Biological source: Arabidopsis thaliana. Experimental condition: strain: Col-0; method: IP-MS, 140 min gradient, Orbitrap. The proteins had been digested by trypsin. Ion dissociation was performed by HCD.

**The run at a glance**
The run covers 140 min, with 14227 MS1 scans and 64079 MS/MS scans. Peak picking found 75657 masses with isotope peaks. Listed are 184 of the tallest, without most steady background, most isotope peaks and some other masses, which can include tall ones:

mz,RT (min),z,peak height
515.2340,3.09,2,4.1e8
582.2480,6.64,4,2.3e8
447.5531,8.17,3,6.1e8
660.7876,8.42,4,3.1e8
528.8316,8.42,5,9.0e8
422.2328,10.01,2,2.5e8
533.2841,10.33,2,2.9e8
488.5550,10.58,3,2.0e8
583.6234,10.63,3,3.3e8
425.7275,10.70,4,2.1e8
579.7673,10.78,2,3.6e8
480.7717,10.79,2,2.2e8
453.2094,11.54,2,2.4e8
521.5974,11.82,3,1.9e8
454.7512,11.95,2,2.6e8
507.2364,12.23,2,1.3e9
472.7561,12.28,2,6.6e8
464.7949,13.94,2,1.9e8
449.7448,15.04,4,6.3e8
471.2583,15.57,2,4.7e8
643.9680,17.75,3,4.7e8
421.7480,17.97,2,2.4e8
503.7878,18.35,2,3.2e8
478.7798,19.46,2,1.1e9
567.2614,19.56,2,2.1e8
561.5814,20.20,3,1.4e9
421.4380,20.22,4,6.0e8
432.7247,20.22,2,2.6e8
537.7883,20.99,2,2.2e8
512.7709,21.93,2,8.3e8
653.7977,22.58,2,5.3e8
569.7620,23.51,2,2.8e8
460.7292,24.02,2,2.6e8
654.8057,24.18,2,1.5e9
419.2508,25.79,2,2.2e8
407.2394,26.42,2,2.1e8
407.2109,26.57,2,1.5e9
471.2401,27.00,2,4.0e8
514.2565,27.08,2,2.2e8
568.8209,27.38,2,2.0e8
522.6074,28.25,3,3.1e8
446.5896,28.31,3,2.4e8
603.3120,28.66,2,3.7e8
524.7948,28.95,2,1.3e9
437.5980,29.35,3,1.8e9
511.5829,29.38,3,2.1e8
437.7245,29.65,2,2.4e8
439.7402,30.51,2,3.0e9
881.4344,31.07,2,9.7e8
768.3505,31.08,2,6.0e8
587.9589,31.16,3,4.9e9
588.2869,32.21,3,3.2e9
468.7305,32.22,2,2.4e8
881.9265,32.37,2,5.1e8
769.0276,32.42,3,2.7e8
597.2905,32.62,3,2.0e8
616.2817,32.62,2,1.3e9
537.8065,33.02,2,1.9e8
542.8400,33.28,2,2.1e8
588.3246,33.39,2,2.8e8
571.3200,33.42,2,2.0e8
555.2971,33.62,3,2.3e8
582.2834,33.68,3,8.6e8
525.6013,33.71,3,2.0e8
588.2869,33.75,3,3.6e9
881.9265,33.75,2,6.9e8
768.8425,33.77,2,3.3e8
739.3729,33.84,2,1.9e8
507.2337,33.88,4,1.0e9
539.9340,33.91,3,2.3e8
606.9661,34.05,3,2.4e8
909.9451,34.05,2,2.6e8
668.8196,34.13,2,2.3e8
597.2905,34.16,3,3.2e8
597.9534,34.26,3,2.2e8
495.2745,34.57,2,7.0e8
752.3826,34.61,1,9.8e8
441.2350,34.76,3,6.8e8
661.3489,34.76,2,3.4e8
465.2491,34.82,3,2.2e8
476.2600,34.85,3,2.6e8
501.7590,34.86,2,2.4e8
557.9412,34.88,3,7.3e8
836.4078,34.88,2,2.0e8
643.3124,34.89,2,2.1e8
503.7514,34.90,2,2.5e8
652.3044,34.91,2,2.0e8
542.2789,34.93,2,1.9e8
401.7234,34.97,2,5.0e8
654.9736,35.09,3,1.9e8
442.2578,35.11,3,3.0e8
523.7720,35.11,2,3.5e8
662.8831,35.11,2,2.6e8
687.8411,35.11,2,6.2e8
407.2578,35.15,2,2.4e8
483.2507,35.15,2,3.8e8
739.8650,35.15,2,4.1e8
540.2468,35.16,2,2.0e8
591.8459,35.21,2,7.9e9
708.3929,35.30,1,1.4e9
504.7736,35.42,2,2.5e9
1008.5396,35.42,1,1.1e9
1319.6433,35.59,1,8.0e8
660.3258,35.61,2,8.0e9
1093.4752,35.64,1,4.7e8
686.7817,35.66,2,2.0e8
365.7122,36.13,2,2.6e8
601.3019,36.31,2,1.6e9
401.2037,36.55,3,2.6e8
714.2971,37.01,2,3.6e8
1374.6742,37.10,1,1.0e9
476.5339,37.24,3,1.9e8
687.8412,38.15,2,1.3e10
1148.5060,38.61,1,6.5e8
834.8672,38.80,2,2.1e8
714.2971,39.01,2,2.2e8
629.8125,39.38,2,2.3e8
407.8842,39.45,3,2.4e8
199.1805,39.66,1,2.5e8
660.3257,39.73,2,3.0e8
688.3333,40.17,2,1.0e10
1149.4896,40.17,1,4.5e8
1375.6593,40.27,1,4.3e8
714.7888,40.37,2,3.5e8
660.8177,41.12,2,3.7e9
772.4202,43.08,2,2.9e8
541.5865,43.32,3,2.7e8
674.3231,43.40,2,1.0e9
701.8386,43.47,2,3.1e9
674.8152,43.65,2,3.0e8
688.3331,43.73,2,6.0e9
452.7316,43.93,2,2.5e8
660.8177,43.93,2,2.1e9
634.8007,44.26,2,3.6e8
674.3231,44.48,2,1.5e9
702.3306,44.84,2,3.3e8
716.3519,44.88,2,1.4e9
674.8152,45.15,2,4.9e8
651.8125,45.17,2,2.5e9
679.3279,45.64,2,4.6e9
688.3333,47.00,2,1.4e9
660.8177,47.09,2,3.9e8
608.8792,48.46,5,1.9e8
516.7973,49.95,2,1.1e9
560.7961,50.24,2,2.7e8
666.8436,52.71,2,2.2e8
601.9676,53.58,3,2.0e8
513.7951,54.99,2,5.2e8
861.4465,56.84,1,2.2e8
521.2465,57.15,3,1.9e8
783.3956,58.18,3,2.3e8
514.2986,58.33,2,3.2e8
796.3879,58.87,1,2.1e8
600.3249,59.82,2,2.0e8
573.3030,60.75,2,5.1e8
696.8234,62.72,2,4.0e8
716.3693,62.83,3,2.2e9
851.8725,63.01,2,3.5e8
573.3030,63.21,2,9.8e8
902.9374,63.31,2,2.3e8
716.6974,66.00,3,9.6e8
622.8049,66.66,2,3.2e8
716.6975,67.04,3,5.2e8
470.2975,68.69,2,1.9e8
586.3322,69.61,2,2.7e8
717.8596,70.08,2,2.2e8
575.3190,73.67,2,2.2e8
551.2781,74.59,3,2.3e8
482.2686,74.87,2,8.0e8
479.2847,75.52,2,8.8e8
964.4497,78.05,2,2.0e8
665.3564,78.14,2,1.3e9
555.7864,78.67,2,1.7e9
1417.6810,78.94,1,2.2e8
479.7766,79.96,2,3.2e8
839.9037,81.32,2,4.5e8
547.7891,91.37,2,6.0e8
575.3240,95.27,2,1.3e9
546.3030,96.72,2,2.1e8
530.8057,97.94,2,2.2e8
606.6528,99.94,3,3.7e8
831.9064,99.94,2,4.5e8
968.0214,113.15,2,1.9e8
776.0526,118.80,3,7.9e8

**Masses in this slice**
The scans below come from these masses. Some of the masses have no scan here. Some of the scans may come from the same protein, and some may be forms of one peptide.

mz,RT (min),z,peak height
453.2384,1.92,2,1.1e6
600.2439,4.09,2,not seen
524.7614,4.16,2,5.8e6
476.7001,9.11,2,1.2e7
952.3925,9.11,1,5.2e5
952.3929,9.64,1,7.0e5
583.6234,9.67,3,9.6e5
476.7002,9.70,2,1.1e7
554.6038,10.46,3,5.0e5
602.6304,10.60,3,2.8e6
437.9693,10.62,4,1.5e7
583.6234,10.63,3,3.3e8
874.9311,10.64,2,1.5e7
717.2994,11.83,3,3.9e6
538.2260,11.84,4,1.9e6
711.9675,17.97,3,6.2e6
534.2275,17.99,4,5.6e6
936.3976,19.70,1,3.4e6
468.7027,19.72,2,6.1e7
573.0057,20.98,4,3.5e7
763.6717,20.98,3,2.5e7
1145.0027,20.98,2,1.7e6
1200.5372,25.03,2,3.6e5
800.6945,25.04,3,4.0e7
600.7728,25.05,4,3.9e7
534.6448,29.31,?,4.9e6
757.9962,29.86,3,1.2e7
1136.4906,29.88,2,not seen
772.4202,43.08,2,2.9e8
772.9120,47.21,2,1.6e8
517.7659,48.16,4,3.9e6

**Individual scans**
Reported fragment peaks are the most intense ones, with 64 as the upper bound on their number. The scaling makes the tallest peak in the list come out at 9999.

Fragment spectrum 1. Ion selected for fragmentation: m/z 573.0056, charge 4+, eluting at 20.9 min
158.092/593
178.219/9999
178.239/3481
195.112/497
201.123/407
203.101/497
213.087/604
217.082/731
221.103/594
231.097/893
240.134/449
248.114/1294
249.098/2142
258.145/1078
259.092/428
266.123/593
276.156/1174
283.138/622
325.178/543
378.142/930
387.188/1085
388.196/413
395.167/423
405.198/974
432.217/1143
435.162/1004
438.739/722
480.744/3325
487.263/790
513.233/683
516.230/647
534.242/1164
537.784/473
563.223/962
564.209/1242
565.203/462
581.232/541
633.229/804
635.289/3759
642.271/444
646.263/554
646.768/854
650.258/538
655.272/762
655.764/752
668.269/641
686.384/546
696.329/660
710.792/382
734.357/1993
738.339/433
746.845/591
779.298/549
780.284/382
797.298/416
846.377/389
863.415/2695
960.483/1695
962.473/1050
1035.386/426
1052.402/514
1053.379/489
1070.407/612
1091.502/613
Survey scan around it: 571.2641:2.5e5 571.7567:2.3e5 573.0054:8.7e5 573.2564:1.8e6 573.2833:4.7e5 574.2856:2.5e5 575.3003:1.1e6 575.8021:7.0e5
Fragment ions: 276.156 -> y2 | 405.198 -> y3 | 203.101 -> y3^2 | 534.242 -> y4 | 635.289 -> y5 | 734.357 -> y6 | 863.415 -> y7 | 962.473 -> y8 | 1091.502 -> y9 | 696.329 -> y12^2 | 746.845 -> y13^2 | 266.123 -> b2 | 395.167 -> b3 | 581.232 -> b5 | 668.269 -> b6 | 797.298 -> b7 | 1070.407 -> b10 | 258.145 -> y2-18 | 387.188 -> y3-18 | 516.230 -> y4-18 | 846.377 -> y7-17 | 738.339 -> y13-17^2 | 248.114 -> b2-18 | 249.098 -> b2-17 | 378.142 -> b3-17 | 435.162 -> b4-17 | 563.223 -> b5-18 | 564.209 -> b5-17 | 650.258 -> b6-18 | 779.298 -> b7-18 | 780.284 -> b7-17 | 1052.402 -> b10-18 | 1053.379 -> b10-17 | 655.272 -> b12-18^2 | 655.764 -> b12-17^2 | 201.123 -> int(VT) | 213.087 -> int(ET-18) | 217.082 -> int(ES) | 231.097 -> int(ET) | 259.092 -> int(EE)
Best candidate: QHEGESETGDKEVEVTEEEK (prob. 0.99)
Source protein: DEK domain-containing chromatin-associated protein 4 (DEK4, F4K4Y5)

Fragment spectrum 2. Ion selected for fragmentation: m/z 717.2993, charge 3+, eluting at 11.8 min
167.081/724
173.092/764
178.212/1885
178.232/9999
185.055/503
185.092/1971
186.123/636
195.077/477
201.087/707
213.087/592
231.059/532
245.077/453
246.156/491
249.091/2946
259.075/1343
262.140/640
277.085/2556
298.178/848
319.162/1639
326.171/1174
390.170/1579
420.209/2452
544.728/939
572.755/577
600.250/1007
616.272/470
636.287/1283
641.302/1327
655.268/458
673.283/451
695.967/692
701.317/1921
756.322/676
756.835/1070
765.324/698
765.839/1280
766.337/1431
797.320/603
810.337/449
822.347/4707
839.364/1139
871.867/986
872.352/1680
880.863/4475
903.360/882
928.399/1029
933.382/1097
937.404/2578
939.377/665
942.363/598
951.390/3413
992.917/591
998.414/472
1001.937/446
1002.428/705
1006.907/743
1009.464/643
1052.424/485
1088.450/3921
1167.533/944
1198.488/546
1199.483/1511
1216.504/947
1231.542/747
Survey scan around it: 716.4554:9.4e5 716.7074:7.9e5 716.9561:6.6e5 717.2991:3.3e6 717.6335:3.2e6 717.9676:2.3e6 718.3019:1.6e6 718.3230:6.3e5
Fragment ions: 262.140 -> y2 | 319.162 -> y3 | 420.209 -> y4 | 636.287 -> y6 | 765.324 -> y7 | 822.347 -> y8 | 951.390 -> y9 | 1088.450 -> y10 | 544.728 -> y10^2 | 1216.504 -> y11 | 701.317 -> y13^2 | 765.839 -> y14^2 | 880.863 -> y16^2 | 937.404 -> y17^2 | 1001.937 -> y18^2 | 277.085 -> b2 | 390.170 -> b3 | 600.250 -> b10^2 | 933.382 -> y9-18 | 1198.488 -> y11-18 | 756.835 -> y14-18^2 | 871.867 -> y16-18^2 | 872.352 -> y16-17^2 | 928.399 -> y17-18^2 | 992.917 -> y18-18^2 | 213.087 -> b2-64 | 259.075 -> b2-18 | 326.171 -> b3-64 | 249.091 -> a2 | 695.967 -> precursor-64^3 | 186.123 -> int(GK) | 231.059 -> int(DD) | 245.077 -> int(DE) | 766.337 -> y14^2 isotope
Best candidate: M[Oxidation]EIDDEGKQHEGESETGDK (prob. 0.99)
Source protein: DEK domain-containing chromatin-associated protein 4 (DEK4, F4K4Y5)

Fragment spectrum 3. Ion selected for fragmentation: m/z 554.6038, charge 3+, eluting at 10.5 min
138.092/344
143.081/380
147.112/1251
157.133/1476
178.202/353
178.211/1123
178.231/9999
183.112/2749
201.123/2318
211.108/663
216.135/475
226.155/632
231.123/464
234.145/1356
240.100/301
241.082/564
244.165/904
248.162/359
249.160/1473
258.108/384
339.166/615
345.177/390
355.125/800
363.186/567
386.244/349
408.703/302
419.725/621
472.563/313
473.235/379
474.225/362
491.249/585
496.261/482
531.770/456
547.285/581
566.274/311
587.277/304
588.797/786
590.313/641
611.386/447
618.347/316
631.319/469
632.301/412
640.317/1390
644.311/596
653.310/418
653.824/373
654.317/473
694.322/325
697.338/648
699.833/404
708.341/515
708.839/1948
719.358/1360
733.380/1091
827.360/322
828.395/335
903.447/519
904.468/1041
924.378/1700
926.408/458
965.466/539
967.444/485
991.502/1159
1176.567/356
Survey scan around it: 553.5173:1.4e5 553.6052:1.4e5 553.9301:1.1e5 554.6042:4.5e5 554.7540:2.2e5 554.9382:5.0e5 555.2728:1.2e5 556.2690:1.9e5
Fragment ions: 147.112 -> y1 | 234.145 -> y2 | 363.186 -> y3 | 491.249 -> y4 | 590.313 -> y5 | 719.358 -> y6 | 904.468 -> y8 | 991.502 -> y9 | 496.261 -> y9^2 | 531.770 -> y10^2 | 1176.567 -> y11 | 588.797 -> y11^2 | 653.310 -> y12^2 | 216.135 -> y2-18 | 345.177 -> y3-18 | 473.235 -> y4-18 | 474.225 -> y4-17 | 644.311 -> y12-18^2 | 708.341 -> y13-18^2 | 708.839 -> y13-17^2 | 211.108 -> b2-18 | 339.166 -> b3-18 | 926.408 -> b9-17 | 201.123 -> a2
Best candidate: EVQENASGKEVQESK (prob. 0.98)
Source protein: DEK domain-containing chromatin-associated protein 4 (DEK4, F4K4Y5)

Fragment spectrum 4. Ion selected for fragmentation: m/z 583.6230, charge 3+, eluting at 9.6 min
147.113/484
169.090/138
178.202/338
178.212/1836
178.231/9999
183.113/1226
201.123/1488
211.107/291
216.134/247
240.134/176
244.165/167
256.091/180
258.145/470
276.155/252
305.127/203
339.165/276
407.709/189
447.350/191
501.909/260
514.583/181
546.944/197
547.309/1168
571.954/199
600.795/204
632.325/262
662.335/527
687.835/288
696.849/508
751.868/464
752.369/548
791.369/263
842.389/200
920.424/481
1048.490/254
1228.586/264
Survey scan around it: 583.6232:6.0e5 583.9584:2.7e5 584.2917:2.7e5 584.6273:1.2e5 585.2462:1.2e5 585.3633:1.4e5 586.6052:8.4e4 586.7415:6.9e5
Fragment ions: 147.113 -> y1 | 276.155 -> y2 | 547.309 -> y5 | 662.335 -> y6 | 791.369 -> y7 | 920.424 -> y8 | 632.325 -> y11^2 | 696.849 -> y12^2 | 258.145 -> y2-18 | 687.835 -> y12-18^2 | 751.868 -> y13-18^2 | 752.369 -> y13-17^2 | 211.107 -> b2-18 | 339.165 -> b3-18 | 201.123 -> a2
Best candidate: EVQESKKEEDTGLEK (prob. 0.99)
Source protein: DEK domain-containing chromatin-associated protein 4 (DEK4, F4K4Y5)

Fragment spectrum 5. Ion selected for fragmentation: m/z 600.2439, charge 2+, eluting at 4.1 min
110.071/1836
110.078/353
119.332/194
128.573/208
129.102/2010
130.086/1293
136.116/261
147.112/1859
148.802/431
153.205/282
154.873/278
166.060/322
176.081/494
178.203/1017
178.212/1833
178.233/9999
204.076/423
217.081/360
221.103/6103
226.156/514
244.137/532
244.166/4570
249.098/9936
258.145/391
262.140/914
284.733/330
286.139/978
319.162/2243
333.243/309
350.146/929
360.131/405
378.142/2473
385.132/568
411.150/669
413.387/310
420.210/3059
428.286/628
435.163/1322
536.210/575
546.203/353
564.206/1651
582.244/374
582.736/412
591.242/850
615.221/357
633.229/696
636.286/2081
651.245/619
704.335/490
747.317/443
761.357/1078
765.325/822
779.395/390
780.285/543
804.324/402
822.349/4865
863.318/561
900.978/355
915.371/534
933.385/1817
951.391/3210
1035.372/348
Against scan 2, this peptide measures about 950.40 Da lighter. The peaks in common include scan 2's y2, y3, y4, y6, y7, y8 and y9.
Fragment ions: 147.112 -> y1 | 262.140 -> y2 | 319.162 -> y3 | 420.210 -> y4 | 636.286 -> y6 | 765.325 -> y7 | 822.349 -> y8 | 951.391 -> y9 | 249.098 -> b2 | 378.142 -> b3 | 435.163 -> b4 | 564.206 -> b5 | 651.245 -> b6 | 780.285 -> b7 | 129.102 -> y1-18 | 130.086 -> y1-17 | 747.317 -> y7-18 | 933.385 -> y9-18 | 360.131 -> b3-18 | 633.229 -> b6-18 | 863.318 -> b8-18 | 1035.372 -> b10-18 | 221.103 -> a2 | 350.146 -> a3 | 536.210 -> a5 | 591.242 -> precursor-18^2 | 217.081 -> int(ES) | 110.071 -> imm(H)
Best candidate: [Gln->pyro-Glu]-QHEGESETGDK (prob. 0.99)
Source protein: DEK domain-containing chromatin-associated protein 4 (DEK4, F4K4Y5)

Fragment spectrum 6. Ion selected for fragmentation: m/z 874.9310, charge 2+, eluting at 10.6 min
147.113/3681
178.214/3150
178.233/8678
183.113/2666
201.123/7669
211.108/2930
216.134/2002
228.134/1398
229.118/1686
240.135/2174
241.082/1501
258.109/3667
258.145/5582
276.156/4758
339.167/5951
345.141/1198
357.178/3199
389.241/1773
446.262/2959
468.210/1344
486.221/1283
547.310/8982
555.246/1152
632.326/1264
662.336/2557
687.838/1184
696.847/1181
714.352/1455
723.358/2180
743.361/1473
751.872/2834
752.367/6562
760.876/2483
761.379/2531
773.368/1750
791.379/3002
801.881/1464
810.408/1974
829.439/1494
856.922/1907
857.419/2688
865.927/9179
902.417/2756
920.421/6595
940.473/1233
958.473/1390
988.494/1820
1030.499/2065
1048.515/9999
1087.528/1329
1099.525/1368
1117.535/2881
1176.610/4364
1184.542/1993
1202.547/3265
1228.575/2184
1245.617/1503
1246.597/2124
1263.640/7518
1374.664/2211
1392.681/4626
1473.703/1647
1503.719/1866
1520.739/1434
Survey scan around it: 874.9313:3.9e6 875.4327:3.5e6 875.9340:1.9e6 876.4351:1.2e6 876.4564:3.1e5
Same neutral mass as scan 4, at another charge. Shared peaks include that scan's y1, y2, y5, y6, y7, y8, y11^2 and y12^2.
Fragment ions: 147.113 -> y1 | 276.156 -> y2 | 389.241 -> y3 | 446.262 -> y4 | 547.310 -> y5 | 662.336 -> y6 | 791.379 -> y7 | 920.421 -> y8 | 1048.515 -> y9 | 1176.610 -> y10 | 1263.640 -> y11 | 632.326 -> y11^2 | 1392.681 -> y12 | 696.847 -> y12^2 | 1520.739 -> y13 | 760.876 -> y13^2 | 810.408 -> y14^2 | 229.118 -> b2 | 357.178 -> b3 | 486.221 -> b4 | 829.439 -> b7 | 1087.528 -> b9 | 1202.547 -> b10 | 1473.703 -> b13 | 801.881 -> b14^2 | 258.145 -> y2-18 | 773.368 -> y7-18 | 902.417 -> y8-18 | 1030.499 -> y9-18 | 1374.664 -> y12-18 | 687.838 -> y12-18^2 | 1503.719 -> y13-17 | 751.872 -> y13-18^2 | 752.367 -> y13-17^2 | 211.108 -> b2-18 | 339.167 -> b3-18 | 468.210 -> b4-18 | 555.246 -> b5-18 | 940.473 -> b8-18 | 1184.542 -> b10-18 | 201.123 -> a2 | 865.927 -> precursor-18^2 | 216.134 -> int(SK) | 228.134 -> int(VQ) | 258.109 -> int(QE) | 345.141 -> int(QES) | 761.379 -> y13^2 isotope
Best candidate: EVQESKKEEDTGLEK (prob. 0.99)
Source protein: DEK domain-containing chromatin-associated protein 4 (DEK4, F4K4Y5)

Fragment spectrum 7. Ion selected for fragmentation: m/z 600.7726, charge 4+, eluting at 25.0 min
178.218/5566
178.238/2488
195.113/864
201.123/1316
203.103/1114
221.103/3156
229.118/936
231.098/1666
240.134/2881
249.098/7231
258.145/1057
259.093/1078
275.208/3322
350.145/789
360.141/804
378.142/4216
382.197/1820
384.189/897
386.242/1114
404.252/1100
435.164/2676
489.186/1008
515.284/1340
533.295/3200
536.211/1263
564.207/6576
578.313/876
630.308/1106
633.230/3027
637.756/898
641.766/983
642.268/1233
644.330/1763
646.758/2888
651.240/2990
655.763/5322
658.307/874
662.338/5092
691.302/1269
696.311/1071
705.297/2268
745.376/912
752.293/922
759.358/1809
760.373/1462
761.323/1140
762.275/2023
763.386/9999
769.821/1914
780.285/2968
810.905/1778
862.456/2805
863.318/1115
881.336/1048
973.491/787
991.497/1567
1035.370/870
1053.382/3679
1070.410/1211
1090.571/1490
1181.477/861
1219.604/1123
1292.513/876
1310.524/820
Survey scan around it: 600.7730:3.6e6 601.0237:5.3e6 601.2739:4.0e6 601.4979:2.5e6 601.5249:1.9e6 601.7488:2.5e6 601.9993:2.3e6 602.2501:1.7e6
Relative to scan 5, the neutral mass is about 1200.59 Da heavier. Shared peaks include scan 5's b2, b3, b4, b5, b6 and b7.
Fragment ions: 275.208 -> y2 | 404.252 -> y3 | 533.295 -> y4 | 662.338 -> y5 | 763.386 -> y6 | 382.197 -> y6^2 | 862.456 -> y7 | 991.497 -> y8 | 1090.571 -> y9 | 1219.604 -> y10 | 810.905 -> y14^2 | 249.098 -> b2 | 378.142 -> b3 | 435.164 -> b4 | 564.207 -> b5 | 651.240 -> b6 | 780.285 -> b7 | 881.336 -> b8 | 1053.382 -> b10 | 1181.477 -> b11 | 1310.524 -> b12 | 655.763 -> b12^2 | 705.297 -> b13^2 | 769.821 -> b14^2 | 386.242 -> y3-18 | 515.284 -> y4-18 | 258.145 -> y4-18^2 | 644.330 -> y5-18 | 745.376 -> y6-18 | 973.491 -> y8-18 | 633.230 -> b6-18 | 762.275 -> b7-18 | 863.318 -> b8-18 | 1035.370 -> b10-18 | 1292.513 -> b12-18 | 646.758 -> b12-18^2 | 221.103 -> a2 | 350.145 -> a3 | 536.211 -> a5 | 752.293 -> a7 | 201.123 -> int(VT) | 203.103 -> int(ET-28) | 229.118 -> int(EV) | 231.098 -> int(ET) | 259.093 -> int(EE) | 360.141 -> int(TEE) | 489.186 -> int(TEEE)
Best candidate: [Gln->pyro-Glu]-QHEGESETGDKEVEVTEEEKK (prob. 0.99)
Source protein: DEK domain-containing chromatin-associated protein 4 (DEK4, F4K4Y5)

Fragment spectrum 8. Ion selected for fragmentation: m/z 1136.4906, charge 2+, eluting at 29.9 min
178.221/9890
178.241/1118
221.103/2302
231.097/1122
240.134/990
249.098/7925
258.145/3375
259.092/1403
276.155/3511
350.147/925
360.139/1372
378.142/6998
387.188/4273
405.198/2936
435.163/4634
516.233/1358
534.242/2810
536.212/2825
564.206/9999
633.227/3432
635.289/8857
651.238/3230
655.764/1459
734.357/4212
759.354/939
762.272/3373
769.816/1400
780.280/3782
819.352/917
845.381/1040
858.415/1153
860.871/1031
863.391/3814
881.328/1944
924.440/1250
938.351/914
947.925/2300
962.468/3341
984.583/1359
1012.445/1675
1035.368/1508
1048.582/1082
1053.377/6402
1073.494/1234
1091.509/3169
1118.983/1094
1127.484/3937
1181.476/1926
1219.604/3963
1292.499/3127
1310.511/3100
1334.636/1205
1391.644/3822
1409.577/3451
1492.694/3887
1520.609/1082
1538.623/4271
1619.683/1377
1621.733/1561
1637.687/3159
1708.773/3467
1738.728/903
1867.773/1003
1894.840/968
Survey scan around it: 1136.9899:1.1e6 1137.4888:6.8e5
Compared with scan 1, the neutral mass is about 17.03 Da lighter. Shared peaks include that scan's y2, y3, y4, y5, y6, y8 and y9. Shifted by that mass: scan 1's b2 to 249.098, b3 to 378.142, b5 to 564.206, b6 to 651.238, b7 to 780.280.
Fragment ions: 276.155 -> y2 | 405.198 -> y3 | 534.242 -> y4 | 635.289 -> y5 | 734.357 -> y6 | 863.391 -> y7 | 962.468 -> y8 | 1091.509 -> y9 | 1219.604 -> y10 | 1334.636 -> y11 | 1391.644 -> y12 | 1492.694 -> y13 | 1621.733 -> y14 | 1708.773 -> y15 | 1894.840 -> y17 | 947.925 -> y17^2 | 1012.445 -> y18^2 | 249.098 -> b2 | 378.142 -> b3 | 435.163 -> b4 | 564.206 -> b5 | 651.238 -> b6 | 780.280 -> b7 | 881.328 -> b8 | 938.351 -> b9 | 1053.377 -> b10 | 1181.476 -> b11 | 1310.511 -> b12 | 655.764 -> b12^2 | 1409.577 -> b13 | 1538.623 -> b14 | 769.816 -> b14^2 | 1637.687 -> b15 | 819.352 -> b15^2 | 1738.728 -> b16 | 1867.773 -> b17 | 258.145 -> y2-18 | 387.188 -> y3-18 | 516.233 -> y4-18 | 845.381 -> y7-18 | 1073.494 -> y9-18 | 633.227 -> b6-18 | 762.272 -> b7-18 | 1035.368 -> b10-18 | 1292.499 -> b12-18 | 1520.609 -> b14-18 | 1619.683 -> b15-18 | 860.871 -> b16-18^2 | 221.103 -> a2 | 350.147 -> a3 | 536.212 -> a5 | 1127.484 -> precursor-18^2 | 231.097 -> int(ET) | 259.092 -> int(EE) | 360.139 -> int(TEE)
Best candidate: [Gln->pyro-Glu]-QHEGESETGDKEVEVTEEEK (prob. 0.99)
Source protein: DEK domain-containing chromatin-associated protein 4 (DEK4, F4K4Y5)

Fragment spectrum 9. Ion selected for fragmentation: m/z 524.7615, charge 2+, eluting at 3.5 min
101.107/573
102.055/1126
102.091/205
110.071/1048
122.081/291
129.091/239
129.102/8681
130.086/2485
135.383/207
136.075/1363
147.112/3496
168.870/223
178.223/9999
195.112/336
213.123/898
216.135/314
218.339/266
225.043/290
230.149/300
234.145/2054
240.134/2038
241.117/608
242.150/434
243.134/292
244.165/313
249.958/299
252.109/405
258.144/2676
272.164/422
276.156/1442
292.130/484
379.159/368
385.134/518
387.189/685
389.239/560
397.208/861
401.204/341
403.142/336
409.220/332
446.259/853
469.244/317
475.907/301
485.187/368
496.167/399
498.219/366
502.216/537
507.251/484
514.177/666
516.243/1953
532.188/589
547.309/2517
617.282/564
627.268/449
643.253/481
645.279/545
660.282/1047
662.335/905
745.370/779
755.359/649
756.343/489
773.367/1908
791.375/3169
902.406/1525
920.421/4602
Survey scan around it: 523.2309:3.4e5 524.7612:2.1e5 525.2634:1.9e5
Compared with scan 4, this peptide measures about 700.34 Da lighter. The peaks in common include scan 4's y1, y2, y5, y6, y7 and y8.
Fragment ions: 147.112 -> y1 | 276.156 -> y2 | 389.239 -> y3 | 446.259 -> y4 | 547.309 -> y5 | 662.335 -> y6 | 791.375 -> y7 | 920.421 -> y8 | 258.144 -> b2 | 387.189 -> b3 | 502.216 -> b4 | 660.282 -> b6 | 773.367 -> b7 | 902.406 -> b8 | 129.102 -> y1-18 | 130.086 -> y1-17 | 240.134 -> b2-18 | 241.117 -> b2-17 | 485.187 -> b4-17 | 643.253 -> b6-17 | 755.359 -> b7-18 | 756.343 -> b7-17 | 101.107 -> a1 | 230.149 -> a2 | 745.370 -> a7 | 516.243 -> precursor-17^2 | 243.134 -> int(LE) | 401.204 -> int(TGLE) | 102.055 -> imm(E)
Best candidate: KEEDTGLEK (prob. 0.99)
Source protein: DEK domain-containing chromatin-associated protein 4 (DEK4, F4K4Y5)

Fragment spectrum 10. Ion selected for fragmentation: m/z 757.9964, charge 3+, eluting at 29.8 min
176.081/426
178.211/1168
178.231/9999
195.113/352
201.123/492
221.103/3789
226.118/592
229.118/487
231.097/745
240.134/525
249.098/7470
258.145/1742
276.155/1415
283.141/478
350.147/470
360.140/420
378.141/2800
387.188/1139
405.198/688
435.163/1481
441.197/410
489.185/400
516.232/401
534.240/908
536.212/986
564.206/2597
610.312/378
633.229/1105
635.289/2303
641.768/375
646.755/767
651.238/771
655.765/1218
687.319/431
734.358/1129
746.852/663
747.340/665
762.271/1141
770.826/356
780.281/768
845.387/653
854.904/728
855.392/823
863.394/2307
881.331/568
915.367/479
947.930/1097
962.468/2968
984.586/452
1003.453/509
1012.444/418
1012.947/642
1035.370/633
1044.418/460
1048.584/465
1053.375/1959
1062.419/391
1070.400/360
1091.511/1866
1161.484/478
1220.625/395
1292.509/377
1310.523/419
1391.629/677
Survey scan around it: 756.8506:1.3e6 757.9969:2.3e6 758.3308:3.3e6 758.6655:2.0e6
The same neutral mass as scan 8, at another charge and at about the same time. The peaks in common include scan 8's y4, y5, y6, y7, y8, y9, y17^2 and y18^2.
Fragment ions: 276.155 -> y2 | 405.198 -> y3 | 534.240 -> y4 | 635.289 -> y5 | 734.358 -> y6 | 863.394 -> y7 | 962.468 -> y8 | 1091.511 -> y9 | 610.312 -> y10^2 | 746.852 -> y13^2 | 854.904 -> y15^2 | 947.930 -> y17^2 | 1012.444 -> y18^2 | 249.098 -> b2 | 378.141 -> b3 | 435.163 -> b4 | 564.206 -> b5 | 651.238 -> b6 | 780.281 -> b7 | 881.331 -> b8 | 1053.375 -> b10 | 1310.523 -> b12 | 655.765 -> b12^2 | 258.145 -> y2-18 | 387.188 -> y3-18 | 516.232 -> y4-18 | 845.387 -> y7-18 | 687.319 -> y12-18^2 | 1003.453 -> y18-18^2 | 633.229 -> b6-18 | 762.271 -> b7-18 | 1035.370 -> b10-18 | 1292.509 -> b12-18 | 646.755 -> b12-18^2 | 221.103 -> a2 | 350.147 -> a3 | 536.212 -> a5 | 201.123 -> int(VT) | 229.118 -> int(EV) | 231.097 -> int(ET) | 360.140 -> int(TEE) | 489.185 -> int(TEEE) | 1012.947 -> y18^2 isotope
Best candidate: [Gln->pyro-Glu]-QHEGESETGDKEVEVTEEEK (prob. 0.99)
Source protein: DEK domain-containing chromatin-associated protein 4 (DEK4, F4K4Y5)

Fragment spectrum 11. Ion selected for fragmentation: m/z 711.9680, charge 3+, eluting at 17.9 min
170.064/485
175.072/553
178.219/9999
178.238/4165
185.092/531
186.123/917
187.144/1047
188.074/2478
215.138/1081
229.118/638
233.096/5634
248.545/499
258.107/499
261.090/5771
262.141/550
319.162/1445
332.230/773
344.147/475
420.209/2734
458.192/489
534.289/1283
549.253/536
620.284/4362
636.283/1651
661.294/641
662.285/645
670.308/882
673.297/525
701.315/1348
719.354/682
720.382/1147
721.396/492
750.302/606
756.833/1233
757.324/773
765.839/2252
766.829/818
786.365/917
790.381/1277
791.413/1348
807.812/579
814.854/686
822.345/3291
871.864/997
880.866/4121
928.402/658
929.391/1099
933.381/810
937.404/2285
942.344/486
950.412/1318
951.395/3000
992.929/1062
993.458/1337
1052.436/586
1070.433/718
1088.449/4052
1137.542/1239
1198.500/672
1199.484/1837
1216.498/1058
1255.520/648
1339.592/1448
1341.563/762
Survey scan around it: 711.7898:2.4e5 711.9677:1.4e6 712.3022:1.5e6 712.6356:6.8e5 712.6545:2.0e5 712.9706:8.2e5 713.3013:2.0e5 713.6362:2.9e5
Relative to scan 2, the neutral mass is about 15.99 Da lighter. Shared peaks include scan 2's y8, y9, y10, y11, y13^2, y14^2, y16^2 and y17^2. Shifted by that mass: scan 2's b2 to 261.090.
Fragment ions: 262.141 -> y2 | 319.162 -> y3 | 420.209 -> y4 | 549.253 -> y5 | 636.283 -> y6 | 822.345 -> y8 | 951.395 -> y9 | 1088.449 -> y10 | 1216.498 -> y11 | 701.315 -> y13^2 | 765.839 -> y14^2 | 880.866 -> y16^2 | 937.404 -> y17^2 | 261.090 -> b2 | 933.381 -> y9-18 | 1070.433 -> y10-18 | 1198.500 -> y11-18 | 1199.484 -> y11-17 | 756.833 -> y14-18^2 | 757.324 -> y14-17^2 | 871.864 -> y16-18^2 | 928.402 -> y17-18^2 | 992.929 -> y18-18^2 | 233.096 -> a2 | 186.123 -> int(GK) | 229.118 -> int(ID) | 344.147 -> int(IDD)
Best candidate: MEIDDEGKQHEGESETGDK (prob. 0.99)
Source protein: DEK domain-containing chromatin-associated protein 4 (DEK4, F4K4Y5)

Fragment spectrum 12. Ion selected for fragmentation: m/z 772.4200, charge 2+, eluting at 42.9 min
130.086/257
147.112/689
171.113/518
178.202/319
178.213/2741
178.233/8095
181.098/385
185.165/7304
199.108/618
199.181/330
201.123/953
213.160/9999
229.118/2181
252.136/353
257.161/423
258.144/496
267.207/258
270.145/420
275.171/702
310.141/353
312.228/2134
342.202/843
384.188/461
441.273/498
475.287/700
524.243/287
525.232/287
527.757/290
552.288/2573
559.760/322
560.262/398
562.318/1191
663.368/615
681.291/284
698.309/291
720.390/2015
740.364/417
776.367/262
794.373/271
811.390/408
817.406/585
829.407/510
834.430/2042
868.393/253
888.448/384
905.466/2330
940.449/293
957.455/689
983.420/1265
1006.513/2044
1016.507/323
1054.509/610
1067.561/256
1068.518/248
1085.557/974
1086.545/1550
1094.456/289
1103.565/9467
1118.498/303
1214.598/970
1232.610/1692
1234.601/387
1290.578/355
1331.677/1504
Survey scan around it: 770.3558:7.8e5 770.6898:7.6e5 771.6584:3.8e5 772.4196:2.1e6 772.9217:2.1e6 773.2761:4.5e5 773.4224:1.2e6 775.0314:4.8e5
Fragment ions: 147.112 -> y1 | 275.171 -> y2 | 475.287 -> y4 | 562.318 -> y5 | 663.368 -> y6 | 720.390 -> y7 | 834.430 -> y8 | 905.466 -> y9 | 1006.513 -> y10 | 1103.565 -> y11 | 552.288 -> y11^2 | 1232.610 -> y12 | 1331.677 -> y13 | 213.160 -> b2 | 312.228 -> b3 | 441.273 -> b4 | 130.086 -> y1-17 | 257.161 -> y2-18 | 258.144 -> y2-17 | 817.406 -> y8-17 | 888.448 -> y9-17 | 1085.557 -> y11-18 | 1086.545 -> y11-17 | 1214.598 -> y12-18 | 185.165 -> a2 | 171.113 -> int(PT-28) | 181.098 -> int(PT-18) | 199.108 -> int(PT) | 201.123 -> int(SL) | 229.118 -> int(VE) | 252.136 -> int(PTA-18) | 270.145 -> int(PTA) | 342.202 -> int(IVE) | 384.188 -> int(PTAN)
Best candidate: VIVEPTANGTSSLQK (prob. 0.99)
Source protein: DEK domain-containing chromatin-associated protein 4 (DEK4, F4K4Y5)

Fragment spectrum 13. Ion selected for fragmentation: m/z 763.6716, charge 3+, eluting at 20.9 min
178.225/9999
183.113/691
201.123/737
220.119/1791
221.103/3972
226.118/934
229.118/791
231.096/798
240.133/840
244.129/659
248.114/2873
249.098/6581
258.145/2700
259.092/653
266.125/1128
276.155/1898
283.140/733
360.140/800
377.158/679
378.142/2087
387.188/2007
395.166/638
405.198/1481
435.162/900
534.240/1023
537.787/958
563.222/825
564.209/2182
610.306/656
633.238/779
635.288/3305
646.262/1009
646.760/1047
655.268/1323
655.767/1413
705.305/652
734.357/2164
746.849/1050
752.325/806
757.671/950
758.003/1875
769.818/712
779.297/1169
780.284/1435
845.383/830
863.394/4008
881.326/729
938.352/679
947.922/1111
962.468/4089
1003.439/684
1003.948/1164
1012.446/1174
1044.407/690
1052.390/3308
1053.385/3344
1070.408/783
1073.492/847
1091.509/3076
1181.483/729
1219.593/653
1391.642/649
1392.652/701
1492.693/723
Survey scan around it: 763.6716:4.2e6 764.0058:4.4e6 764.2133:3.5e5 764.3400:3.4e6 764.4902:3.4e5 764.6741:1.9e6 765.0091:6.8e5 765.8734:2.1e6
The same neutral mass as scan 1, at another charge and at about the same time. Recurring here: scan 1's y2, y3, y4, y5, y6, y8, y9 and y13^2.
Fragment ions: 276.155 -> y2 | 405.198 -> y3 | 534.240 -> y4 | 635.288 -> y5 | 734.357 -> y6 | 863.394 -> y7 | 962.468 -> y8 | 1091.509 -> y9 | 1219.593 -> y10 | 610.306 -> y10^2 | 1391.642 -> y12 | 1492.693 -> y13 | 746.849 -> y13^2 | 947.922 -> y17^2 | 1012.446 -> y18^2 | 266.125 -> b2 | 395.166 -> b3 | 1070.408 -> b10 | 258.145 -> y2-18 | 387.188 -> y3-18 | 845.383 -> y7-18 | 1073.492 -> y9-18 | 1003.439 -> y18-18^2 | 248.114 -> b2-18 | 249.098 -> b2-17 | 377.158 -> b3-18 | 378.142 -> b3-17 | 435.162 -> b4-17 | 563.222 -> b5-18 | 564.209 -> b5-17 | 779.297 -> b7-18 | 780.284 -> b7-17 | 881.326 -> b8-17 | 938.352 -> b9-17 | 1052.390 -> b10-18 | 1053.385 -> b10-17 | 655.268 -> b12-18^2 | 655.767 -> b12-17^2 | 769.818 -> b14-17^2 | 757.671 -> precursor-18^3 | 758.003 -> precursor-17^3 | 183.113 -> int(VT-18) | 201.123 -> int(VT) | 229.118 -> int(EV) | 231.096 -> int(ET) | 244.129 -> int(DK) | 259.092 -> int(EE) | 360.140 -> int(TEE) | 1003.948 -> y18-18^2 isotope | 1392.652 -> y12 isotope
Best candidate: QHEGESETGDKEVEVTEEEK (prob. 0.99)
Source protein: DEK domain-containing chromatin-associated protein 4 (DEK4, F4K4Y5)

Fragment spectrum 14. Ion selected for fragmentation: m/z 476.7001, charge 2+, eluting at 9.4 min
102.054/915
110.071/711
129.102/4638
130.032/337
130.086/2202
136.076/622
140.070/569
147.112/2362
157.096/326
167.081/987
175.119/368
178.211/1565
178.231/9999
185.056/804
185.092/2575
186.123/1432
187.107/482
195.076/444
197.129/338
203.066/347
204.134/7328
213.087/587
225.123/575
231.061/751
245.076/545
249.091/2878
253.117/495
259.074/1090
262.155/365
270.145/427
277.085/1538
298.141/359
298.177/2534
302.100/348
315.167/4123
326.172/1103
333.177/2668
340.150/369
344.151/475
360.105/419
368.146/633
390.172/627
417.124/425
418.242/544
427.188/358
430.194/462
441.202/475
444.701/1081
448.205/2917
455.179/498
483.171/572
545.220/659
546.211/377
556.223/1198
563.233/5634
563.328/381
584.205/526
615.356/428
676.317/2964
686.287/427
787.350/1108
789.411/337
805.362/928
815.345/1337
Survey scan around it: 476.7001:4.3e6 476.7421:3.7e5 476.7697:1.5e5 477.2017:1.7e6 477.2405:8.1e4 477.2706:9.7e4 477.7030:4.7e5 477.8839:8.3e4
Fragment ions: 147.112 -> y1 | 204.134 -> y2 | 333.177 -> y3 | 448.205 -> y4 | 563.233 -> y5 | 676.317 -> y6 | 805.362 -> y7 | 277.085 -> b2 | 390.172 -> b3 | 129.102 -> y1-18 | 130.086 -> y1-17 | 186.123 -> y2-18 | 187.107 -> y2-17 | 315.167 -> y3-18 | 430.194 -> y4-18 | 545.220 -> y5-18 | 546.211 -> y5-17 | 787.350 -> y7-18 | 213.087 -> b2-64 | 259.074 -> b2-18 | 326.172 -> b3-64 | 441.202 -> b4-64 | 556.223 -> b5-64 | 249.091 -> a2 | 444.701 -> precursor-64^2 | 203.066 -> int(DD-28) | 231.061 -> int(DD) | 245.076 -> int(DE) | 302.100 -> int(DEG) | 360.105 -> int(DDE) | 417.124 -> int(DDEG) | 102.054 -> imm(E)
Best candidate: M[Oxidation]EIDDEGK (prob. 0.99)
Source protein: DEK domain-containing chromatin-associated protein 4 (DEK4, F4K4Y5)

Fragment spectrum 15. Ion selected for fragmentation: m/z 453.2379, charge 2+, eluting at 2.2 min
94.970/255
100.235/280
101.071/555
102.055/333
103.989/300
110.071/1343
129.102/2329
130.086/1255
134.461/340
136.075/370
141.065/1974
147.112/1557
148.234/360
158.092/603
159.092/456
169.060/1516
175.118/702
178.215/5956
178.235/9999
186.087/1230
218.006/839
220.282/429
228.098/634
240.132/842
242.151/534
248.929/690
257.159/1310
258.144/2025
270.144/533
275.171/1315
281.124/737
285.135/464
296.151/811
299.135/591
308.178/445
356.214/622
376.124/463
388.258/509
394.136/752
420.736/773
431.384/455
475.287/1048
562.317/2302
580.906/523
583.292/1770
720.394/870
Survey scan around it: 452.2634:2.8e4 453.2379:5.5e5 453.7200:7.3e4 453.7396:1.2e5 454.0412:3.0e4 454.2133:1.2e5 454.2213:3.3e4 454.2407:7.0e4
Against scan 12, the neutral mass is about 638.36 Da lighter. Shared peaks include that scan's y1, y2, y4, y5 and y7.
Fragment ions: 147.112 -> y1 | 275.171 -> y2 | 388.258 -> y3 | 475.287 -> y4 | 562.317 -> y5 | 720.394 -> y7 | 186.087 -> b2 | 129.102 -> y1-18 | 130.086 -> y1-17 | 257.159 -> y2-18 | 258.144 -> y2-17 | 169.060 -> b2-17 | 158.092 -> a2 | 101.071 -> imm(Q)
Best candidate: ANGTSSLQK (prob. 0.99)
Source protein: DEK domain-containing chromatin-associated protein 4 (DEK4, F4K4Y5)

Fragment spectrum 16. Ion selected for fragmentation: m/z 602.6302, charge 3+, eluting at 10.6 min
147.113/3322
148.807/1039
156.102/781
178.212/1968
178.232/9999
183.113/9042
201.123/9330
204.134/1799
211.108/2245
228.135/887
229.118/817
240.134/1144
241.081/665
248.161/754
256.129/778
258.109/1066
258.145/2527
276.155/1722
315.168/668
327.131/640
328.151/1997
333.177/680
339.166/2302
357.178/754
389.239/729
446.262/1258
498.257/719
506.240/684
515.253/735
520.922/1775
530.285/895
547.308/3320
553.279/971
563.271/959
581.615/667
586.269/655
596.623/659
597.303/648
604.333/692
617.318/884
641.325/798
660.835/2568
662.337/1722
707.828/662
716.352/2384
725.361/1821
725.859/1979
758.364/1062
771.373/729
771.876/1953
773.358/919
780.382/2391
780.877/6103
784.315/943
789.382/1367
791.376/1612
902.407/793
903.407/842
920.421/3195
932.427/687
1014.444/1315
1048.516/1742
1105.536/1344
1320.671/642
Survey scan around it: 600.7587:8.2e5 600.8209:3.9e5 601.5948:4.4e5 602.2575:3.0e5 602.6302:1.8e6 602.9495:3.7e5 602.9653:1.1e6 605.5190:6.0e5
Fragment ions: 147.113 -> y1 | 276.155 -> y2 | 389.239 -> y3 | 446.262 -> y4 | 547.308 -> y5 | 662.337 -> y6 | 791.376 -> y7 | 920.421 -> y8 | 1105.536 -> y9 | 553.279 -> y9^2 | 617.318 -> y10^2 | 1320.671 -> y11 | 660.835 -> y11^2 | 725.361 -> y12^2 | 789.382 -> y13^2 | 229.118 -> b2 | 357.178 -> b3 | 258.145 -> y2-18 | 530.285 -> y5-17 | 773.358 -> y7-18 | 902.407 -> y8-18 | 716.352 -> y12-18^2 | 780.382 -> y13-18^2 | 780.877 -> y13-17^2 | 211.108 -> b2-18 | 339.166 -> b3-18 | 201.123 -> a2 | 596.623 -> precursor-18^3 | 228.135 -> int(VQ) | 258.109 -> int(QE) | 315.168 -> int(K[Carbamidomethyl]E) | 725.859 -> y12^2 isotope | 903.407 -> y8-18 isotope
Best candidate: EVQESKK[Carbamidomethyl]EEDTGLEK (prob. 0.45); alternatively EVQESK[Carbamidomethyl]KEEDTGLEK (prob. 0.30)
Source protein: DEK domain-containing chromatin-associated protein 4 (DEK4, F4K4Y5), if the peptide is right

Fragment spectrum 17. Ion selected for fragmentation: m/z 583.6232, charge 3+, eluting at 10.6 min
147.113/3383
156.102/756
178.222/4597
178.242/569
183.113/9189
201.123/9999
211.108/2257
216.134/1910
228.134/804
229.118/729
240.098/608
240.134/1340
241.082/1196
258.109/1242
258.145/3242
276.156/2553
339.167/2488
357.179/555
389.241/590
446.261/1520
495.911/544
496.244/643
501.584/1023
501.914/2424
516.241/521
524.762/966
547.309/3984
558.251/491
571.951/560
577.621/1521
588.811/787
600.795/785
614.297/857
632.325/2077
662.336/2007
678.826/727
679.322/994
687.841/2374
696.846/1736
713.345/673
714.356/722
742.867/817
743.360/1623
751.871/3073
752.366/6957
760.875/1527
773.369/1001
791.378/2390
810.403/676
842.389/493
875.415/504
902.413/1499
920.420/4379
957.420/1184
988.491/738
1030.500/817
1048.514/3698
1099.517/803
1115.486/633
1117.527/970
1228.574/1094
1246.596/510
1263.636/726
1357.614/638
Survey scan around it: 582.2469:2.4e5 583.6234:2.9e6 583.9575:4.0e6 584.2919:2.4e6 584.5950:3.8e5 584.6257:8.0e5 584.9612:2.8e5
Same neutral mass as scan 6, in a different charge state and at about the same time. Recurring here: that scan's y7, y8, y9, y11, y11^2, y12^2, y13^2 and y14^2.
Fragment ions: 147.113 -> y1 | 276.156 -> y2 | 389.241 -> y3 | 446.261 -> y4 | 547.309 -> y5 | 662.336 -> y6 | 791.378 -> y7 | 920.420 -> y8 | 1048.514 -> y9 | 524.762 -> y9^2 | 588.811 -> y10^2 | 1263.636 -> y11 | 632.325 -> y11^2 | 696.846 -> y12^2 | 760.875 -> y13^2 | 810.403 -> y14^2 | 229.118 -> b2 | 357.179 -> b3 | 258.145 -> y2-18 | 773.369 -> y7-18 | 902.413 -> y8-18 | 1030.500 -> y9-18 | 687.841 -> y12-18^2 | 751.871 -> y13-18^2 | 752.366 -> y13-17^2 | 211.108 -> b2-18 | 339.167 -> b3-18 | 201.123 -> a2 | 577.621 -> precursor-18^3 | 216.134 -> int(SK) | 228.134 -> int(VQ) | 240.098 -> int(QE-18) | 258.109 -> int(QE)
Best candidate: EVQESKKEEDTGLEK (prob. 0.99)
Source protein: DEK domain-containing chromatin-associated protein 4 (DEK4, F4K4Y5)

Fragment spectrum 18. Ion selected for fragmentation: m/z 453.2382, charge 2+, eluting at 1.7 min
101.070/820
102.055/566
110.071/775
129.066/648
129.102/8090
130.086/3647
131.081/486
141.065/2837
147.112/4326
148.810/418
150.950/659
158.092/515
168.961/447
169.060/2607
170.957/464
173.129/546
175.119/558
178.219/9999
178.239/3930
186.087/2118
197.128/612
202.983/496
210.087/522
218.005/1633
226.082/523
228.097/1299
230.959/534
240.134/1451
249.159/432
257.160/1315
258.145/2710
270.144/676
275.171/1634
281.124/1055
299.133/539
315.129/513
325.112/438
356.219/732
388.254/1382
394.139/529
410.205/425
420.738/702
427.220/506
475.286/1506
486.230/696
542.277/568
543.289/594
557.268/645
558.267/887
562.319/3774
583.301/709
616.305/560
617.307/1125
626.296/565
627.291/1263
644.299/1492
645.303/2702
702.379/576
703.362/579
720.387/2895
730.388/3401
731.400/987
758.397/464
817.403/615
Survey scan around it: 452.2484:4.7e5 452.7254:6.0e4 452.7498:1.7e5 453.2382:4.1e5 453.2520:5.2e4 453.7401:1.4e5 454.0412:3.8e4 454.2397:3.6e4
The same precursor as scan 15 and at about the same time. Recurring here: scan 15's b2, y1, y2, y3, y4, y5 and y7.
Fragment ions: 147.112 -> y1 | 275.171 -> y2 | 388.254 -> y3 | 475.286 -> y4 | 562.319 -> y5 | 720.387 -> y7 | 186.087 -> b2 | 129.102 -> y1-18 | 130.086 -> y1-17 | 257.160 -> y2-18 | 258.145 -> y2-17 | 702.379 -> y7-18 | 703.362 -> y7-17 | 817.403 -> y8-17 | 169.060 -> b2-17 | 226.082 -> b3-17 | 158.092 -> a2 | 101.070 -> imm(Q)
Best candidate: ANGTSSLQK (prob. 0.99)
Source protein: DEK domain-containing chromatin-associated protein 4 (DEK4, F4K4Y5)

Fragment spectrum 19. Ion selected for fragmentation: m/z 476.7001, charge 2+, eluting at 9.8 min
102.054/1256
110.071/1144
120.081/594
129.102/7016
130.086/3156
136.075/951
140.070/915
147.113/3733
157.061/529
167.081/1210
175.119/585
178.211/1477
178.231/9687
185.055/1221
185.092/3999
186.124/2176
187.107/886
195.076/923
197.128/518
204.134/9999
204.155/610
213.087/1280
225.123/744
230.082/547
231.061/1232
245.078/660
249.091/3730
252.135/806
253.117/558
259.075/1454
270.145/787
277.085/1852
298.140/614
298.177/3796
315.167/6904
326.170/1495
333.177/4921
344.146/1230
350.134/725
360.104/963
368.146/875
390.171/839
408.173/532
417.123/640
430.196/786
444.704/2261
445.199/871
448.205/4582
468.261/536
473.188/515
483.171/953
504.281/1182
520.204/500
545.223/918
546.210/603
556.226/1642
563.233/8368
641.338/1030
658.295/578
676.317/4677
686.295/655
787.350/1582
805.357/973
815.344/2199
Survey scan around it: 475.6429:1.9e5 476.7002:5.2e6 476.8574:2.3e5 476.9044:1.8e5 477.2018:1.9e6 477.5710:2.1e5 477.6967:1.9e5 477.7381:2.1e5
The same precursor as scan 14 and at about the same time. The peaks in common include scan 14's b3, y1, y2, y3, y4, y5, y6 and y7.
Fragment ions: 147.113 -> y1 | 204.134 -> y2 | 333.177 -> y3 | 448.205 -> y4 | 563.233 -> y5 | 676.317 -> y6 | 805.357 -> y7 | 277.085 -> b2 | 390.171 -> b3 | 129.102 -> y1-18 | 130.086 -> y1-17 | 186.124 -> y2-18 | 187.107 -> y2-17 | 315.167 -> y3-18 | 430.196 -> y4-18 | 545.223 -> y5-18 | 546.210 -> y5-17 | 787.350 -> y7-18 | 213.087 -> b2-64 | 259.075 -> b2-18 | 326.170 -> b3-64 | 556.226 -> b5-64 | 249.091 -> a2 | 444.704 -> precursor-64^2 | 231.061 -> int(DD) | 245.078 -> int(DE) | 344.146 -> int(IDD) | 360.104 -> int(DDE) | 417.123 -> int(DDEG) | 473.188 -> int(EIDD) | 102.054 -> imm(E)
Best candidate: M[Oxidation]EIDDEGK (prob. 0.99)
Source protein: DEK domain-containing chromatin-associated protein 4 (DEK4, F4K4Y5)

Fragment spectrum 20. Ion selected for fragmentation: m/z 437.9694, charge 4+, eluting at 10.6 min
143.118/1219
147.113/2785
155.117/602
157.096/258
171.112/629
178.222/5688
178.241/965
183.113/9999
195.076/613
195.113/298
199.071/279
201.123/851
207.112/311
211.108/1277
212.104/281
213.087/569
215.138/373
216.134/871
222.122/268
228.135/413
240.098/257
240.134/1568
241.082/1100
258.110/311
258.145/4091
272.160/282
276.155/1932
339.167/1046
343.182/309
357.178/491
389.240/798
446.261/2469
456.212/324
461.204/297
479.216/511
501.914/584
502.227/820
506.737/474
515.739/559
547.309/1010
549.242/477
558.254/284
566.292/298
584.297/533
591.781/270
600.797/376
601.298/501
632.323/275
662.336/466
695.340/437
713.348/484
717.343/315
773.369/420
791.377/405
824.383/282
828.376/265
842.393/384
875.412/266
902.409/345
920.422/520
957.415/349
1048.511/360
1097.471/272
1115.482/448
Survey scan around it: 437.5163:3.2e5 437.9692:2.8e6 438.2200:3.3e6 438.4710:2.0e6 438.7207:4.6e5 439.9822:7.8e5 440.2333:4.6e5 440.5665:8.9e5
The same neutral mass as scan 17, in a different charge state and at about the same time. Shared peaks include scan 17's y3, y4, y5, y6, y7, y8, y9 and y11^2.
Fragment ions: 147.113 -> y1 | 276.155 -> y2 | 389.240 -> y3 | 446.261 -> y4 | 547.309 -> y5 | 662.336 -> y6 | 791.377 -> y7 | 920.422 -> y8 | 1048.511 -> y9 | 632.323 -> y11^2 | 357.178 -> b3 | 258.145 -> y2-18 | 773.369 -> y7-18 | 902.409 -> y8-18 | 211.108 -> b2-18 | 339.167 -> b3-18 | 201.123 -> a2 | 272.160 -> int(TGL)
Best candidate: EVQESKKEEDTGLEK (prob. 0.99)
Source protein: DEK domain-containing chromatin-associated protein 4 (DEK4, F4K4Y5)

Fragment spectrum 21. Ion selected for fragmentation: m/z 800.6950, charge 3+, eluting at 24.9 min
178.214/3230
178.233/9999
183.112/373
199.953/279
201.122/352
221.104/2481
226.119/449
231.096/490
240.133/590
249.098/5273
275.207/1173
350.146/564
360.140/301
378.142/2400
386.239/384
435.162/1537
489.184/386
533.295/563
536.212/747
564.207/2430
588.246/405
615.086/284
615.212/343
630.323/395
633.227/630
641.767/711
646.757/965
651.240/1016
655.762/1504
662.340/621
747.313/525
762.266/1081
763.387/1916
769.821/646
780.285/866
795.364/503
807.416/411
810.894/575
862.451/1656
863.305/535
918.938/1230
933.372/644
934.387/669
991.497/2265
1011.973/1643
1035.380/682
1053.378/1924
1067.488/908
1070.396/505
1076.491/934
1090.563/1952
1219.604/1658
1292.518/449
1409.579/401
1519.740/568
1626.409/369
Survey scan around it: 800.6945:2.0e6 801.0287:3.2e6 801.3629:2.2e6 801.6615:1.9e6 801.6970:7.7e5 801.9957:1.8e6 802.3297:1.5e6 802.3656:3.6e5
Same neutral mass as scan 7, at another charge and at about the same time. The peaks in common include that scan's y4, y5, y6, y7, y8, y9, y10 and y14^2.
Fragment ions: 275.207 -> y2 | 533.295 -> y4 | 662.340 -> y5 | 763.387 -> y6 | 862.451 -> y7 | 991.497 -> y8 | 1090.563 -> y9 | 1219.604 -> y10 | 1519.740 -> y13 | 810.894 -> y14^2 | 918.938 -> y16^2 | 1011.973 -> y18^2 | 1076.491 -> y19^2 | 249.098 -> b2 | 378.142 -> b3 | 435.162 -> b4 | 564.207 -> b5 | 651.240 -> b6 | 780.285 -> b7 | 1053.378 -> b10 | 655.762 -> b12^2 | 1409.579 -> b13 | 769.821 -> b14^2 | 934.387 -> b17^2 | 386.239 -> y3-18 | 1067.488 -> y19-18^2 | 633.227 -> b6-18 | 762.266 -> b7-18 | 863.305 -> b8-18 | 1035.380 -> b10-18 | 1292.518 -> b12-18 | 646.757 -> b12-18^2 | 221.104 -> a2 | 350.146 -> a3 | 536.212 -> a5 | 183.112 -> int(VT-18) | 201.122 -> int(VT) | 231.096 -> int(ET) | 360.140 -> int(TEE) | 489.184 -> int(TEEE)
Best candidate: [Gln->pyro-Glu]-QHEGESETGDKEVEVTEEEKK (prob. 0.99)
Source protein: DEK domain-containing chromatin-associated protein 4 (DEK4, F4K4Y5)

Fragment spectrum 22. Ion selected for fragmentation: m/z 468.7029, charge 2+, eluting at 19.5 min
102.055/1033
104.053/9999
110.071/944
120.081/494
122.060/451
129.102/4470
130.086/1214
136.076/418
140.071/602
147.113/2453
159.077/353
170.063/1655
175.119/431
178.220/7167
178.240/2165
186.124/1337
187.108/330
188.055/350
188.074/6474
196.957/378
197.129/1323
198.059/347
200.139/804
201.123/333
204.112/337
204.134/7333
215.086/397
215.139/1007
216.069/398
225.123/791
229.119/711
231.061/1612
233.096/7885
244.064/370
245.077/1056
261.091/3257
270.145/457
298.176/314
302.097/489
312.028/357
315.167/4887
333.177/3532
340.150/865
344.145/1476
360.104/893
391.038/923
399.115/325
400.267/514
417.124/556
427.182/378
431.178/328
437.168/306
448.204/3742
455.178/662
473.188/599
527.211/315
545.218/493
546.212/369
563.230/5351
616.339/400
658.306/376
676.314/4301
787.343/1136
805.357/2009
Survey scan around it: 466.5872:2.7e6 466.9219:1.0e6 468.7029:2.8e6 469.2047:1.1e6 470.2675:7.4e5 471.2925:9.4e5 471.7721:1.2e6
Against scan 14, this peptide measures about 15.99 Da lighter. Shared peaks include scan 14's y1, y2, y3, y4, y5, y6 and y7. Shifted by that mass: that scan's b2 to 261.091.
Fragment ions: 147.113 -> y1 | 204.134 -> y2 | 333.177 -> y3 | 448.204 -> y4 | 563.230 -> y5 | 676.314 -> y6 | 805.357 -> y7 | 261.091 -> b2 | 129.102 -> y1-18 | 130.086 -> y1-17 | 186.124 -> y2-18 | 187.108 -> y2-17 | 315.167 -> y3-18 | 431.178 -> y4-17 | 545.218 -> y5-18 | 658.306 -> y6-18 | 787.343 -> y7-18 | 233.096 -> a2 | 201.123 -> int(ID-28) | 229.119 -> int(ID) | 231.061 -> int(DD) | 245.077 -> int(DE) | 302.097 -> int(DEG) | 344.145 -> int(IDD) | 360.104 -> int(DDE) | 417.124 -> int(DDEG) | 473.188 -> int(EIDD) | 102.055 -> imm(E) | 104.053 -> imm(M)
Best candidate: MEIDDEGK (prob. 0.99)
Source protein: DEK domain-containing chromatin-associated protein 4 (DEK4, F4K4Y5)

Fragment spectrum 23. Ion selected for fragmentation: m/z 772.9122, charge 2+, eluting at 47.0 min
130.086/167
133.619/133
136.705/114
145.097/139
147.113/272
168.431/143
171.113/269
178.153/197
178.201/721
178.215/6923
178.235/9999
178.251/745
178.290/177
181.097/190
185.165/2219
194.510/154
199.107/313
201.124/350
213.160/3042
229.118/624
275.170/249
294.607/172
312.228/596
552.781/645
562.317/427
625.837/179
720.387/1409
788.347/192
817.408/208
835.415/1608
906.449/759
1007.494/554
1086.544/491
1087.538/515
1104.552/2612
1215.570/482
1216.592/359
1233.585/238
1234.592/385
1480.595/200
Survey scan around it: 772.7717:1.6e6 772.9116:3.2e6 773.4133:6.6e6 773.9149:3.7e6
Relative to scan 12, this peptide measures about 0.98 Da heavier. Recurring here: scan 12's b2, b3, y1, y2, y5 and y7. Moved by the same mass, divided by the ion's charge: scan 12's y8 to 835.415, y9 to 906.449, y10 to 1007.494, y11 to 1104.552, y11^2 to 552.781.
Fragment ions: 147.113 -> y1 | 275.170 -> y2 | 562.317 -> y5 | 720.387 -> y7 | 835.415 -> y8 | 906.449 -> y9 | 1007.494 -> y10 | 1104.552 -> y11 | 552.781 -> y11^2 | 1233.585 -> y12 | 213.160 -> b2 | 312.228 -> b3 | 130.086 -> y1-17 | 817.408 -> y8-18 | 1086.544 -> y11-18 | 1087.538 -> y11-17 | 1215.570 -> y12-18 | 185.165 -> a2 | 171.113 -> int(PT-28) | 181.097 -> int(PT-18) | 199.107 -> int(PT) | 201.124 -> int(SL) | 229.118 -> int(VE)
Best candidate: VIVEPTAN[Deamidated]GTSSLQK (prob. 0.99)
Source protein: DEK domain-containing chromatin-associated protein 4 (DEK4, F4K4Y5)

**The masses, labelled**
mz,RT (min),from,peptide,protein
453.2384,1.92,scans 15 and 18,ANGTSSLQK,DEK4
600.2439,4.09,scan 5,[Gln->pyro-Glu]-QHEGESETGDK,DEK4
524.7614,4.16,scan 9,KEEDTGLEK,DEK4
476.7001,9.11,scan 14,M[Oxidation]EIDDEGK,DEK4
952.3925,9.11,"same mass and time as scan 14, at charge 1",M[Oxidation]EIDDEGK,DEK4
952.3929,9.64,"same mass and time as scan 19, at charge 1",M[Oxidation]EIDDEGK,DEK4
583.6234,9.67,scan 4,EVQESKKEEDTGLEK,DEK4
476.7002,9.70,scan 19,M[Oxidation]EIDDEGK,DEK4
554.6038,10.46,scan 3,EVQENASGKEVQESK,DEK4
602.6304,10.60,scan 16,EVQESKK[Carbamidomethyl]EEDTGLEK (only a guess),"DEK4, if the peptide is right"
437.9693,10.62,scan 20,EVQESKKEEDTGLEK,DEK4
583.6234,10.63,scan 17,EVQESKKEEDTGLEK,DEK4
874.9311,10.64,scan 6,EVQESKKEEDTGLEK,DEK4
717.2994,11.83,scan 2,M[Oxidation]EIDDEGKQHEGESETGDK,DEK4
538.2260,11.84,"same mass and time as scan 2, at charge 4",M[Oxidation]EIDDEGKQHEGESETGDK,DEK4
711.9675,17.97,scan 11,MEIDDEGKQHEGESETGDK,DEK4
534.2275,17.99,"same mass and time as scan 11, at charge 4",MEIDDEGKQHEGESETGDK,DEK4
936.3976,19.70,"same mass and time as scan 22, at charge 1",MEIDDEGK,DEK4
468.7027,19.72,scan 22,MEIDDEGK,DEK4
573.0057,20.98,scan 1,QHEGESETGDKEVEVTEEEK,DEK4
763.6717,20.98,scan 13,QHEGESETGDKEVEVTEEEK,DEK4
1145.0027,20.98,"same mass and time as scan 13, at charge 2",QHEGESETGDKEVEVTEEEK,DEK4
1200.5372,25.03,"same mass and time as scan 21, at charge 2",[Gln->pyro-Glu]-QHEGESETGDKEVEVTEEEKK,DEK4
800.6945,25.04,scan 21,[Gln->pyro-Glu]-QHEGESETGDKEVEVTEEEKK,DEK4
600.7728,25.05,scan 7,[Gln->pyro-Glu]-QHEGESETGDKEVEVTEEEKK,DEK4
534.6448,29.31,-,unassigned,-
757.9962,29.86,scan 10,[Gln->pyro-Glu]-QHEGESETGDKEVEVTEEEK,DEK4
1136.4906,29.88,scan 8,[Gln->pyro-Glu]-QHEGESETGDKEVEVTEEEK,DEK4
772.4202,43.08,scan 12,VIVEPTANGTSSLQK,DEK4
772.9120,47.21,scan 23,VIVEPTAN[Deamidated]GTSSLQK,DEK4
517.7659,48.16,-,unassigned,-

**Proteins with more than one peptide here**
- Scans 1, 2, 3, 4, 5, 6, 7, 8, 9, 10, 11, 12, 13, 14, 15, 17, 18, 19, 20, 21, 22 and 23: 10 peptides of DEK domain-containing chromatin-associated protein 4 (DEK4, F4K4Y5). These scans cover residues 8-22 and 31-83 of its 778 residues. Scan 16 may belong here too.